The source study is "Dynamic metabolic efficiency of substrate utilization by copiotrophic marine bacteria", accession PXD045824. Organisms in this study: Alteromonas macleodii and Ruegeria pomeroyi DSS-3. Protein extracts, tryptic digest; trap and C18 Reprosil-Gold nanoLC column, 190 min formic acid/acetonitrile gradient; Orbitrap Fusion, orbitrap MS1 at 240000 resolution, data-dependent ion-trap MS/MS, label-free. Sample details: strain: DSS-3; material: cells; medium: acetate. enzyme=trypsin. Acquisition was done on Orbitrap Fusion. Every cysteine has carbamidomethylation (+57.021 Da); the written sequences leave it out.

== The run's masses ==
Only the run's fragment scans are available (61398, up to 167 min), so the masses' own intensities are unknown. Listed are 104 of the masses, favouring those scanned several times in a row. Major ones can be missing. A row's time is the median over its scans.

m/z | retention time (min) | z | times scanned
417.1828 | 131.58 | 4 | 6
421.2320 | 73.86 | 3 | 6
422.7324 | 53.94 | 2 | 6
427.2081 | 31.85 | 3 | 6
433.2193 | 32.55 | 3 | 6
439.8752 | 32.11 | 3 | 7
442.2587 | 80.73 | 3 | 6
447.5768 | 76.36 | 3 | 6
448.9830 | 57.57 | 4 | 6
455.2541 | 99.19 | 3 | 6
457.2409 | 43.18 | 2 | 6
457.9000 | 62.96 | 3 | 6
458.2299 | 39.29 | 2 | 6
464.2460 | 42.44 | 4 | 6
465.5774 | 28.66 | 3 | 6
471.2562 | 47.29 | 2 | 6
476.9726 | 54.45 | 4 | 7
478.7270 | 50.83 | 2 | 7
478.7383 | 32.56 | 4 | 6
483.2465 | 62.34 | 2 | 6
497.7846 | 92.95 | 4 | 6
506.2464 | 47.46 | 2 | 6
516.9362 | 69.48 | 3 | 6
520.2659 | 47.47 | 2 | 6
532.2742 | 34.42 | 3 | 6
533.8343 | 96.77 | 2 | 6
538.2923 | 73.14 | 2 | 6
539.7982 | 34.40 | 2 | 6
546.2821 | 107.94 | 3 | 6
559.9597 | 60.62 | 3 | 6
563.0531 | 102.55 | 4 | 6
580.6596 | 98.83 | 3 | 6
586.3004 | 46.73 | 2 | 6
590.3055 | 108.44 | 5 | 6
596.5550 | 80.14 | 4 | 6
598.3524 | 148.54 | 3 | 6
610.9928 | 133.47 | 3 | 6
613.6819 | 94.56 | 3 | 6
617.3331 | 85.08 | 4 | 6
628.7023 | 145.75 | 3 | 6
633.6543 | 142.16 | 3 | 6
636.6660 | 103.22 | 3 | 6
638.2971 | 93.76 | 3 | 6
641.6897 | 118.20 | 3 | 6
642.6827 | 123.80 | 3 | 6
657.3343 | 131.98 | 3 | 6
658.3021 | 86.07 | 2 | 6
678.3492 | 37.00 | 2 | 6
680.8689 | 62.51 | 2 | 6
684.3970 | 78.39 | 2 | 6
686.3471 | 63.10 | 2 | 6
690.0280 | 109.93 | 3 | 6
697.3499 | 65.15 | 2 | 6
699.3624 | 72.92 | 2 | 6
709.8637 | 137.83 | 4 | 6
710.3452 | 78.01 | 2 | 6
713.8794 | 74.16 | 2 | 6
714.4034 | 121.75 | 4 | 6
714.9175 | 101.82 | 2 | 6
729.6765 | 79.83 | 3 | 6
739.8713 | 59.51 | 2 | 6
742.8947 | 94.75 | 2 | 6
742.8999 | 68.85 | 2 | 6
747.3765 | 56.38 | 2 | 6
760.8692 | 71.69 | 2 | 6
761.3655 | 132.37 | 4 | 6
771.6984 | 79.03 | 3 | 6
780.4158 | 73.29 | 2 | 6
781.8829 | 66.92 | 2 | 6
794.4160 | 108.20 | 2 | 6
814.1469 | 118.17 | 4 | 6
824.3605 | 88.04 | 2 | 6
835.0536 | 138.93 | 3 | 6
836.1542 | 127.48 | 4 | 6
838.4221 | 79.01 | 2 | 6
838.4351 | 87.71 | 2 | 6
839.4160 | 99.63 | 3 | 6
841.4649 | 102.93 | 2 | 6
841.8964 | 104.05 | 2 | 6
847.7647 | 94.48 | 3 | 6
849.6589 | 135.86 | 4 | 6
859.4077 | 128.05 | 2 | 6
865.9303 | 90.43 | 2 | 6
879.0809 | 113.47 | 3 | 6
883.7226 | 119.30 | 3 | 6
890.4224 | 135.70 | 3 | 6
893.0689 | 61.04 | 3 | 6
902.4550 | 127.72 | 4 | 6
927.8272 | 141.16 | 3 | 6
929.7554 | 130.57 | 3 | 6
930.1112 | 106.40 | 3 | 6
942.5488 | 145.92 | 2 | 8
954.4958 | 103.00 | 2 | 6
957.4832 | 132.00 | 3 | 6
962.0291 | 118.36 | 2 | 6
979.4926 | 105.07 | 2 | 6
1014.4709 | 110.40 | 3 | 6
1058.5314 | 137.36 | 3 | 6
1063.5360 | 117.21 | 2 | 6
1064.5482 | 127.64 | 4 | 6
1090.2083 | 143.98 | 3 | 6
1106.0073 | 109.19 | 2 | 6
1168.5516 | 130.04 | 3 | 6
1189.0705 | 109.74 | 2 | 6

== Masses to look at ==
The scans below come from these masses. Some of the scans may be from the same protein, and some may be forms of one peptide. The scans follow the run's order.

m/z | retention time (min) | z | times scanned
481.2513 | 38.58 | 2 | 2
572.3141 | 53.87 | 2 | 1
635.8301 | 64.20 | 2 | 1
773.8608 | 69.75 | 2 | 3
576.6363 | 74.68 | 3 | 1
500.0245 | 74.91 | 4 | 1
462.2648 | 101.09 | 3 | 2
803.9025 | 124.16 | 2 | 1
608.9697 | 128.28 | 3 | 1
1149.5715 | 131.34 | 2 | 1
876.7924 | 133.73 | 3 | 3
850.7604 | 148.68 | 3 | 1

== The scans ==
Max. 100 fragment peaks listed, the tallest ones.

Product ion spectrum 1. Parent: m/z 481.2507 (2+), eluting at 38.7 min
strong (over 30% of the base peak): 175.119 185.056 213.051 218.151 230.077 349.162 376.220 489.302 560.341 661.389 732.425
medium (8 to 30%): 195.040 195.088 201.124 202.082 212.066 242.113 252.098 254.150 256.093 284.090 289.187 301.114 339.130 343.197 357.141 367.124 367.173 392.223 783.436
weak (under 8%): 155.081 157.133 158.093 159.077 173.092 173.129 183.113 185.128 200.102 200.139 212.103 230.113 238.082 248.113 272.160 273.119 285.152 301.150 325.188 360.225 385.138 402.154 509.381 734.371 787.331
Putative IDs:
1. DNATALSAAK: 99%
Assigned peaks: [(218.151, "y2"), (289.187, "y3"), (376.220, "y4"), (489.302, "y5"), (560.341, "y6"), (661.389, "y7"), (732.425, "y8"), (230.077, "b2"), (301.114, "b3"), (200.139, "y2-H2O"), (201.124, "y2-NH3"), (272.160, "y3-NH3"), (212.066, "b2-H2O"), (213.051, "b2-NH3"), (284.090, "b3-NH3"), (385.138, "b4-NH3"), (202.082, "a2"), (273.119, "a3"), (155.081, "AT-H2O internal"), (157.133, "AL-CO internal"), (159.077, "SA internal"), (173.092, "AT internal"), (185.128, "AL internal"), (212.103, "SAA-H2O internal"), (230.113, "SAA internal"), (343.197, "ALSA internal")]

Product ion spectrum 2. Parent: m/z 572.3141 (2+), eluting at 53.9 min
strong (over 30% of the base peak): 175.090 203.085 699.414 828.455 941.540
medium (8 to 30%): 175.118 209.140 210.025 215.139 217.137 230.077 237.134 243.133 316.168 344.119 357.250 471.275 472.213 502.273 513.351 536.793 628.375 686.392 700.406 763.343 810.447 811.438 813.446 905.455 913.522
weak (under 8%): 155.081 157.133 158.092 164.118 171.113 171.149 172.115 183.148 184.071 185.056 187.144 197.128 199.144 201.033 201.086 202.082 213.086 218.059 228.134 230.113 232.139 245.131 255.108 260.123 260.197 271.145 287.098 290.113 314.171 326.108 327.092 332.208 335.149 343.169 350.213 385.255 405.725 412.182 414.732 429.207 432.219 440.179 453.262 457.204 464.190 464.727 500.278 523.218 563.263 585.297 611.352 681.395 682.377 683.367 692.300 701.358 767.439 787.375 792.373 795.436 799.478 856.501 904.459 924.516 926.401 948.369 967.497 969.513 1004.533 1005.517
Putative IDs:
1. AMIEADRPLK: 99%
Assigned peaks: [(260.197, "y2"), (357.250, "y3"), (513.351, "y4"), (628.375, "y5"), (699.414, "y6"), (350.213, "y6 2+"), (828.455, "y7"), (414.732, "y7 2+"), (941.540, "y8"), (471.275, "y8 2+"), (536.793, "y9 2+"), (203.085, "b2"), (316.168, "b3"), (787.375, "b7"), (611.352, "y5-NH3"), (810.447, "y7-H2O"), (405.725, "y7-H2O 2+"), (924.516, "y8-NH3"), (175.090, "a2"), (201.086, "EA internal"), (215.139, "IE-CO internal"), (217.137, "MI-CO internal"), (243.133, "IE internal"), (245.131, "MI internal"), (314.171, "IEA internal"), (472.213, "EADR internal")]
Probable second peptide in the scan: NDGGLIAGAQAR [z=2] - y1 175.118, b2 230.077, b3 287.098, b4 344.119, b5 457.204, y5 502.273, y7 686.392, y8 799.478, y9 856.501, y10 913.522

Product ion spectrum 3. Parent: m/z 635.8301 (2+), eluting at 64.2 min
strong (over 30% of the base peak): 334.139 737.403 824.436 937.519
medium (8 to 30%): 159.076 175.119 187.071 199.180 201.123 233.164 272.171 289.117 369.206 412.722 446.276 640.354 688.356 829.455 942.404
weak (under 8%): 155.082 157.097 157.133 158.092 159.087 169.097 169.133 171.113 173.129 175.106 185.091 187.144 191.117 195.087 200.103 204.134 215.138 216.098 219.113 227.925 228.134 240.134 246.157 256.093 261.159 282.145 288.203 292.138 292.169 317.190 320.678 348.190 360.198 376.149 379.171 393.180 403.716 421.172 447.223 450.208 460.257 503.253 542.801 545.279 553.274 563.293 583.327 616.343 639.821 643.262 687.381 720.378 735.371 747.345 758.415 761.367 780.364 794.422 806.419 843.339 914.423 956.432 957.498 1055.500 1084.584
Putative IDs:
1. DAFISPGHSAIR: 99%
Assigned peaks: [(175.119, "y1"), (288.203, "y2"), (446.276, "y4"), (583.327, "y5"), (640.354, "y6"), (320.678, "y6 2+"), (737.403, "y7"), (369.206, "y7 2+"), (824.436, "y8"), (412.722, "y8 2+"), (937.519, "y9"), (1084.584, "y10"), (542.801, "y10 2+"), (187.071, "b2"), (334.139, "b3"), (447.223, "b4"), (158.092, "y1-NH3"), (720.378, "y7-NH3"), (360.198, "y7-H2O 2+"), (806.419, "y8-H2O"), (403.716, "y8-H2O 2+"), (460.257, "y9-H2O 2+"), (159.076, "a2"), (155.082, "PG internal"), (157.097, "SP-CO internal"), (173.129, "IS-CO internal"), (185.091, "SP internal"), (191.117, "AF-CO internal"), (195.087, "GH internal"), (201.123, "IS internal"), (219.113, "AF internal"), (233.164, "FI-CO internal"), (261.159, "FI internal"), (292.138, "PGH internal"), (348.190, "FIS internal"), (379.171, "SPGH internal"), (450.208, "PGHSA internal"), (563.293, "PGHSAI internal")]

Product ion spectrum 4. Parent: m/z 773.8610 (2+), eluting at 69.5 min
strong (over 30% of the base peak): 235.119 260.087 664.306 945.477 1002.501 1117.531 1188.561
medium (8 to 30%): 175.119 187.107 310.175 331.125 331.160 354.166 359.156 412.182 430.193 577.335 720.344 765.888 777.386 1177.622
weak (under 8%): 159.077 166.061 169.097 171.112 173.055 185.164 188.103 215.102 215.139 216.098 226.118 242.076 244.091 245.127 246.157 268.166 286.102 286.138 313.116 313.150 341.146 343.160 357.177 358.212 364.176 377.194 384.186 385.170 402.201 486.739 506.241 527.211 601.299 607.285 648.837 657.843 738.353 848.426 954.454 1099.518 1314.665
Putative IDs:
1. SGDVADGPALGTEMAR: 99%
Assigned peaks: [(175.119, "y1"), (246.157, "y2"), (377.194, "y3"), (506.241, "y4"), (607.285, "y5"), (664.306, "y6"), (777.386, "y7"), (848.426, "y8"), (945.477, "y9"), (1002.501, "y10"), (1117.531, "y11"), (1188.561, "y12"), (260.087, "b3"), (359.156, "b4"), (430.193, "b5"), (1099.518, "y11-H2O"), (242.076, "b3-H2O"), (341.146, "b4-H2O"), (412.182, "b5-H2O"), (527.211, "b6-H2O"), (331.160, "a4"), (159.077, "GT internal"), (169.097, "PA internal"), (171.112, "VA internal"), (173.055, "GD internal"), (187.107, "DV-CO internal"), (215.102, "DV internal"), (226.118, "GPA internal"), (244.091, "ADG internal"), (286.138, "DVA internal"), (343.160, "GDVA internal")]

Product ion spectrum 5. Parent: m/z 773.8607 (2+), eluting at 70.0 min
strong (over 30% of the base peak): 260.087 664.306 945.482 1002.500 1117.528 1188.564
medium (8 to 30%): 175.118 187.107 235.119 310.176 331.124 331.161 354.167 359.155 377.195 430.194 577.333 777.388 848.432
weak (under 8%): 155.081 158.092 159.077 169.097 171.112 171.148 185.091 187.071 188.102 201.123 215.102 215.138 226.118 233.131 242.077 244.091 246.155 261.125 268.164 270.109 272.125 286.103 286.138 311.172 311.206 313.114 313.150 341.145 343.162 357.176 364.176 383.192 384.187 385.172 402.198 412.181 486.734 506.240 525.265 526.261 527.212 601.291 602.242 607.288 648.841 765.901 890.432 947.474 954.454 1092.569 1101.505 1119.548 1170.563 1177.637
The same precursor as scan 4. The peaks in common include that scan's y5, y6, y7, y8, y9, y10, y11 and y12.
Putative IDs:
1. SGDVADGPALGTEMAR: 99%
Assigned peaks: [(175.118, "y1"), (246.155, "y2"), (377.195, "y3"), (506.240, "y4"), (607.288, "y5"), (664.306, "y6"), (777.388, "y7"), (848.432, "y8"), (945.482, "y9"), (1002.500, "y10"), (1117.528, "y11"), (1188.564, "y12"), (260.087, "b3"), (359.155, "b4"), (430.194, "b5"), (602.242, "b7"), (158.092, "y1-NH3"), (1170.563, "y12-H2O"), (242.077, "b3-H2O"), (341.145, "b4-H2O"), (412.181, "b5-H2O"), (527.212, "b6-H2O"), (331.161, "a4"), (402.198, "a5"), (155.081, "GP internal"), (159.077, "GT internal"), (169.097, "PA internal"), (171.112, "VA internal"), (187.071, "AD internal"), (187.107, "DV-CO internal"), (215.102, "DV internal"), (226.118, "GPA internal"), (244.091, "ADG internal"), (270.109, "DGP internal"), (272.125, "GDV internal"), (286.138, "DVA internal"), (343.162, "GDVA internal")]

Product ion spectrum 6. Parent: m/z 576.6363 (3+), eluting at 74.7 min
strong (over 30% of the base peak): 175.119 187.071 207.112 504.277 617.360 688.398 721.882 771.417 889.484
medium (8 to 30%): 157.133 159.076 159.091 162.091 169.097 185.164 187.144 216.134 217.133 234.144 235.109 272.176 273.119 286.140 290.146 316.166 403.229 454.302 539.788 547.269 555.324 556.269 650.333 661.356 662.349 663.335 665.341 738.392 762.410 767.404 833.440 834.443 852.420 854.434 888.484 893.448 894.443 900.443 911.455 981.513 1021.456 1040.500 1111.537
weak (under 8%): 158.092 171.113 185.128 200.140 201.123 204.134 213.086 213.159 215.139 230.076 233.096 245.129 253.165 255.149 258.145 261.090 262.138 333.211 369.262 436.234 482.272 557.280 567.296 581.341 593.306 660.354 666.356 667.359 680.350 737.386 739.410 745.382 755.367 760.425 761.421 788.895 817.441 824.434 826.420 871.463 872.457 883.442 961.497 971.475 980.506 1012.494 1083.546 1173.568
Putative IDs:
1. GEVLRPDGSEAITLDR: 99%
Assigned peaks: [(175.119, "y1"), (290.146, "y2"), (403.229, "y3"), (504.277, "y4"), (617.360, "y5"), (688.398, "y6"), (817.441, "y7"), (961.497, "y9"), (1173.568, "y11"), (665.341, "y12 2+"), (721.882, "y13 2+"), (771.417, "y14 2+"), (187.071, "b2"), (286.140, "b3"), (555.324, "b5"), (767.404, "b7"), (911.455, "b9"), (1040.500, "b10"), (1111.537, "b11"), (556.269, "b11 2+"), (663.335, "b13 2+"), (158.092, "y1-NH3"), (273.119, "y2-NH3"), (762.410, "y14-H2O 2+"), (893.448, "b9-H2O"), (547.269, "b11-H2O 2+"), (159.076, "a2"), (258.145, "a3"), (739.410, "a7"), (1083.546, "a11"), (157.133, "AI-CO internal"), (185.128, "AI internal"), (185.164, "VL-CO internal"), (187.144, "IT-CO internal"), (213.086, "PD internal"), (213.159, "VL internal"), (215.139, "IT internal"), (369.262, "VLR internal"), (482.272, "LRPD internal")]

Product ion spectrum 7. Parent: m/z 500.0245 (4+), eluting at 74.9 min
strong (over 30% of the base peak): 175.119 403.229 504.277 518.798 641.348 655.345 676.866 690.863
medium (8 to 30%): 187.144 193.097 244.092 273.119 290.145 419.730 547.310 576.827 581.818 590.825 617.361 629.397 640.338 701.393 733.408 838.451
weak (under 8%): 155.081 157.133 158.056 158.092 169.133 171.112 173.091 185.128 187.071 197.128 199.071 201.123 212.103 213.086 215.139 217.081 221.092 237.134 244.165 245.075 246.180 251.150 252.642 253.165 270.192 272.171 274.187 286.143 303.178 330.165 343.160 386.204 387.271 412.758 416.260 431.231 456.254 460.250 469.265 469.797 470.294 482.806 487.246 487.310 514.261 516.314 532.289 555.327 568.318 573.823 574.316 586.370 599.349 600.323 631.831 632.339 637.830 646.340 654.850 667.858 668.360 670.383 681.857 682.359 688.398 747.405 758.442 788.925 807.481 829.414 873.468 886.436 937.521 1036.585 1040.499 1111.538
Compared with scan 6, this peptide measures about 269.18 Da heavier. Recurring here: scan 6's y1, y2, y3, y4, y5 and y6. Shifted by that mass, divided by the ion's charge: that scan's b2 to 456.254 (b4 here), b3 to 555.327 (b5 here), b7 to 1036.585 (b9 here), b11 2+ to 690.863 (b13 2+ here).
Putative IDs:
1. LRGEVLRPDGSEAITLDR: 99%
Assigned peaks: [(175.119, "y1"), (290.145, "y2"), (403.229, "y3"), (504.277, "y4"), (252.642, "y4 2+"), (617.361, "y5"), (688.398, "y6"), (270.192, "b2"), (456.254, "b4"), (555.327, "b5"), (412.758, "b7 2+"), (1036.585, "b9"), (518.798, "b9 2+"), (547.310, "b10 2+"), (590.825, "b11 2+"), (655.345, "b12 2+"), (690.863, "b13 2+"), (747.405, "b14 2+"), (532.289, "b15 3+"), (158.092, "y1-NH3"), (273.119, "y2-NH3"), (386.204, "y3-NH3"), (487.246, "y4-NH3"), (599.349, "y5-H2O"), (670.383, "y6-H2O"), (253.165, "b2-NH3"), (807.481, "b7-NH3"), (581.818, "b11-H2O 2+"), (646.340, "b12-H2O 2+"), (681.857, "b13-H2O 2+"), (788.925, "b15-H2O 2+"), (157.133, "AI-CO internal"), (185.128, "AI internal"), (187.071, "GE internal"), (187.144, "IT-CO internal"), (197.128, "IT-H2O internal"), (199.071, "SE-H2O internal"), (213.086, "PD internal"), (215.139, "IT internal"), (217.081, "SE internal"), (330.165, "TLD internal"), (682.359, "b13-H2O 2+ isotope")]

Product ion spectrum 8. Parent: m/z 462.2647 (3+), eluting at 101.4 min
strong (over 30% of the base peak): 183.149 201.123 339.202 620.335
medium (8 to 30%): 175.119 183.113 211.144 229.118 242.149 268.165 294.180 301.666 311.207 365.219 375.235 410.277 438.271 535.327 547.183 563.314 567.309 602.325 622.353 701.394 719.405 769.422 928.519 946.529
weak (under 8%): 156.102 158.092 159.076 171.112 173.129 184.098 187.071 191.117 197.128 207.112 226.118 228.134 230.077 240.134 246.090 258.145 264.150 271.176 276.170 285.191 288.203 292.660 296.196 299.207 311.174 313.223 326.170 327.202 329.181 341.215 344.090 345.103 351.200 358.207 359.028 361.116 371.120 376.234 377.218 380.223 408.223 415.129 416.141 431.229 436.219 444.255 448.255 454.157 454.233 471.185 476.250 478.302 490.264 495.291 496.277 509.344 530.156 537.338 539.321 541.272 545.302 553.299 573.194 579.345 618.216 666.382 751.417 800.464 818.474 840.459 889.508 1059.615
Putative IDs:
1. DLPLGAVVGTSSLR: 99%
Assigned peaks: [(175.119, "y1"), (288.203, "y2"), (375.235, "y3"), (563.314, "y5"), (620.335, "y6"), (719.405, "y7"), (818.474, "y8"), (889.508, "y9"), (946.529, "y10"), (1059.615, "y11"), (229.118, "b2"), (326.170, "b3"), (496.277, "b5"), (567.309, "b6"), (666.382, "b7"), (158.092, "y1-NH3"), (271.176, "y2-NH3"), (358.207, "y3-NH3"), (444.255, "y4-H2O"), (545.302, "y5-H2O"), (602.325, "y6-H2O"), (301.666, "y6-H2O 2+"), (701.394, "y7-H2O"), (351.200, "y7-H2O 2+"), (800.464, "y8-H2O"), (928.519, "y10-H2O"), (201.123, "a2"), (539.321, "a6"), (159.076, "GT internal"), (171.112, "LG internal"), (183.149, "LP-CO internal"), (211.144, "LP internal"), (228.134, "GAV internal"), (240.134, "VGT-H2O internal"), (242.149, "LGA internal"), (258.145, "VGT internal"), (268.165, "PLG internal"), (327.202, "GAVV internal"), (339.202, "PLGA internal"), (341.215, "LGAV internal"), (438.271, "PLGAV internal"), (537.338, "PLGAVV internal")]
Probable second peptide in the scan: ADDNMAFSGLAFK [z=3] - b2 187.071, y2 294.180, y3 365.219, b4 416.141, y4 478.302, y5 535.327, b5 547.183, b6 618.216, y6 622.353, y7 769.422, y8 840.459

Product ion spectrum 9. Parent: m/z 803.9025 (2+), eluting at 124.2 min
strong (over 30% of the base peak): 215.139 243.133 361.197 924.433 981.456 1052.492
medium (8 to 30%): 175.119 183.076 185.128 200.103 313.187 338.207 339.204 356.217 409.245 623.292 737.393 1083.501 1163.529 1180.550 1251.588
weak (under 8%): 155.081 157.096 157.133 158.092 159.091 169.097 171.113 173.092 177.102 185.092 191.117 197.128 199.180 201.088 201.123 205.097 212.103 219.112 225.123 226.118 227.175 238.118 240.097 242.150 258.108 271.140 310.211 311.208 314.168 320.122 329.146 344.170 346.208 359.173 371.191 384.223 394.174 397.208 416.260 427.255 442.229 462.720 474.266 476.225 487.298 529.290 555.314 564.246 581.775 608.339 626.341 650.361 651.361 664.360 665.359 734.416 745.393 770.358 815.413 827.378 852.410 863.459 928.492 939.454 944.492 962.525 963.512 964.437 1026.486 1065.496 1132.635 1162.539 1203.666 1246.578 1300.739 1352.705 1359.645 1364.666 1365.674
Putative IDs:
1. ELLAQAGPGFFDWR: 99%
Assigned peaks: [(175.119, "y1"), (361.197, "y2"), (476.225, "y3"), (623.292, "y4"), (770.358, "y5"), (827.378, "y6"), (924.433, "y7"), (462.720, "y7 2+"), (981.456, "y8"), (1052.492, "y9"), (1180.550, "y10"), (1251.588, "y11"), (1364.666, "y12"), (243.133, "b2"), (356.217, "b3"), (427.255, "b4"), (555.314, "b5"), (158.092, "y1-NH3"), (344.170, "y2-NH3"), (964.437, "y8-NH3"), (1162.539, "y10-H2O"), (1163.529, "y10-NH3"), (581.775, "y10-H2O 2+"), (225.123, "b2-H2O"), (338.207, "b3-H2O"), (409.245, "b4-H2O"), (608.339, "b6-H2O"), (665.359, "b7-H2O"), (215.139, "a2"), (155.081, "GP internal"), (157.133, "LA-CO internal"), (177.102, "GF-CO internal"), (185.128, "LA internal"), (199.180, "LL-CO internal"), (200.103, "AQ internal"), (205.097, "GF internal"), (212.103, "GPG internal"), (226.118, "AGP internal"), (227.175, "LL internal"), (271.140, "AQA internal"), (313.187, "LAQ internal"), (359.173, "GPGF internal"), (384.223, "LAQA internal"), (564.246, "PGFFD internal"), (159.091, "imm. W"), (1365.674, "y12 isotope")]
Probable second peptide in the scan: GLYSDTVDSILYGSSDSYAQLR [z=3] - b2 171.113, y3 416.260, y4 487.298, y5 650.361, y6 737.393, y8 939.454, y9 1026.486, y10 1083.501, y12 1359.645

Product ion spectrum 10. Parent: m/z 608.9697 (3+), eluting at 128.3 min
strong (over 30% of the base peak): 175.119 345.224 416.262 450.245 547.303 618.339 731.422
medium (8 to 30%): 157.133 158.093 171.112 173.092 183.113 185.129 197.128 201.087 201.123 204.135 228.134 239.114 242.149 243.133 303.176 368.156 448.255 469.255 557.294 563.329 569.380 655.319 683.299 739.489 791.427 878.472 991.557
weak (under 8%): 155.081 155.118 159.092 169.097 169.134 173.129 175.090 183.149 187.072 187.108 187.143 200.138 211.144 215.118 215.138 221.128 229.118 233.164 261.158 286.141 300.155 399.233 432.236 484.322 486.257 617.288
Putative IDs:
1. LSEGVAECTFLAMAGIR: 99%
Assigned peaks: [(175.119, "y1"), (345.224, "y3"), (416.262, "y4"), (547.303, "y5"), (618.339, "y6"), (731.422, "y7"), (201.123, "b2"), (486.257, "b5"), (557.294, "b6"), (158.093, "y1-NH3"), (399.233, "y4-NH3"), (183.113, "b2-H2O"), (173.129, "a2"), (157.133, "LA-CO internal"), (171.112, "VA internal"), (173.092, "AE-CO internal"), (185.129, "LA internal"), (187.072, "EG internal"), (201.087, "AE internal"), (228.134, "GVA internal"), (233.164, "FL-CO internal"), (242.149, "AGI internal"), (261.158, "FL internal"), (286.141, "EGV internal"), (300.155, "VAE internal")]

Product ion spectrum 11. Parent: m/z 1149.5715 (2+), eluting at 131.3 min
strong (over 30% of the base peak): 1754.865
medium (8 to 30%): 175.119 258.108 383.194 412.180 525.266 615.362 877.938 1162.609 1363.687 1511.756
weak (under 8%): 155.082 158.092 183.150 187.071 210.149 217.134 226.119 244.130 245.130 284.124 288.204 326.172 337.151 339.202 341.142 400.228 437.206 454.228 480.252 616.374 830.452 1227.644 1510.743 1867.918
Putative IDs:
1. GEAATLPFFSNGQFTNPMVLR via the M+1 peak: 90%
Assigned peaks: [(175.119, "y1"), (288.204, "y2"), (615.362, "y5"), (830.452, "y7"), (1162.609, "y10"), (1363.687, "y12"), (1510.743, "y13"), (1754.865, "y15"), (877.938, "y15 2+"), (1867.918, "y16"), (187.071, "b2"), (258.108, "b3"), (158.092, "y1-NH3"), (412.180, "b5-H2O"), (525.266, "b6-H2O"), (217.134, "PF-CO internal"), (226.119, "AAT-H2O internal"), (244.130, "AAT internal"), (245.130, "PF internal"), (1511.756, "y13 isotope")]

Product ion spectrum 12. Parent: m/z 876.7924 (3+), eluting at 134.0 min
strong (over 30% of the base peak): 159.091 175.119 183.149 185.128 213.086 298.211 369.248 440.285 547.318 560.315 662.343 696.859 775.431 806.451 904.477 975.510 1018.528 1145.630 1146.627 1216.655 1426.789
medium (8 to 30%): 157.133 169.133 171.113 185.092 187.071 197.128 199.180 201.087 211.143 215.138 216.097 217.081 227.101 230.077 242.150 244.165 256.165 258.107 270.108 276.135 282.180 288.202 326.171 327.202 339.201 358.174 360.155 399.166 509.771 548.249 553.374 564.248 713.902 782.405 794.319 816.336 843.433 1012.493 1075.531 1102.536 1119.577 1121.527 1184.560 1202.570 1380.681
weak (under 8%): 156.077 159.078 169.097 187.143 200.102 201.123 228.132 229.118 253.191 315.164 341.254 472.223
Putative IDs:
1. ALLAALDGSCETPIAGLAELDGTTLR: 99%
Assigned peaks: [(175.119, "y1"), (288.202, "y2"), (547.318, "y5"), (662.343, "y6"), (775.431, "y7"), (904.477, "y8"), (975.510, "y9"), (1145.630, "y11"), (1216.655, "y12"), (1426.789, "y14"), (713.902, "y14 2+"), (185.128, "b2"), (298.211, "b3"), (369.248, "b4"), (440.285, "b5"), (553.374, "b6"), (1202.570, "b12"), (1184.560, "b12-H2O"), (157.133, "a2"), (341.254, "a4"), (159.078, "GT internal"), (171.113, "GL internal"), (183.149, "PI-CO internal"), (187.143, "TL-CO internal"), (197.128, "TL-H2O internal"), (201.087, "AE internal"), (201.123, "LD-CO internal"), (211.143, "PI internal"), (215.138, "TL internal"), (229.118, "LD internal"), (242.150, "IAG internal"), (256.165, "LAA internal"), (282.180, "PIA internal"), (339.201, "PIAG internal"), (1146.627, "y11 isotope")]
Probable second peptide in the scan: ETWFETLCAQELTPDFVASVQR [z=3] - y5 560.315, b4 564.248, y7 806.451, y9 1018.528, y10 1119.577

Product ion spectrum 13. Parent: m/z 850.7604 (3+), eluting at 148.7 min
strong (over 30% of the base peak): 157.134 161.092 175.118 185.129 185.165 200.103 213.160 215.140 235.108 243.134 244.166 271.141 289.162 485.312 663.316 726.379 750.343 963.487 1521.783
Putative IDs:
1. LGAAFDLPEDAFEIVVISTTGDNR: 60%
2. something unlisted: 40%
Assigned peaks: [(175.118, "y1"), (289.162, "y2"), (663.316, "y6"), (750.343, "y7"), (1521.783, "y14"), (200.103, "GAA internal")]

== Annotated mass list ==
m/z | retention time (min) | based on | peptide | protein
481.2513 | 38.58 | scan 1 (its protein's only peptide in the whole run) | DNATALSAAK | Lipoprotein, putative (Q5LRT1) (rests on one peptide)
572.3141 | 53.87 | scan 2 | AMIEADRPLK | hemC
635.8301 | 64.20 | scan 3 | DAFISPGHSAIR | hemC
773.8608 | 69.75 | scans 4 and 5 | SGDVADGPALGTEMAR | hemC
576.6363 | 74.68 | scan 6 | GEVLRPDGSEAITLDR | hemC
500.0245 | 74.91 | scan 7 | LRGEVLRPDGSEAITLDR | hemC
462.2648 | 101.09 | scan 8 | DLPLGAVVGTSSLR | hemC
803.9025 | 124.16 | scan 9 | ELLAQAGPGFFDWR | hemC
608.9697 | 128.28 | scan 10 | LSEGVAECTFLAMAGIR | hemC
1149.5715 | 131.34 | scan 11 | GEAATLPFFSNGQFTNPMVLR via the M+1 peak | 2-oxoglutarate dehydrogenase E1 component (Q5LVW0)
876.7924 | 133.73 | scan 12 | ALLAALDGSCETPIAGLAELDGTTLR | hemC
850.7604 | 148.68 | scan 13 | LGAAFDLPEDAFEIVVISTTGDNR (uncertain) | hemC, if the peptide is right

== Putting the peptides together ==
- Scans 2, 3, 4, 5, 6, 7, 8, 9, 10 and 12: 9 peptides of Porphobilinogen deaminase (hemC, Q5LMB4). These scans cover residues 57-66, 118-143, 171-187 and 245-318 of its 319 residues. Scan 13 may belong here too.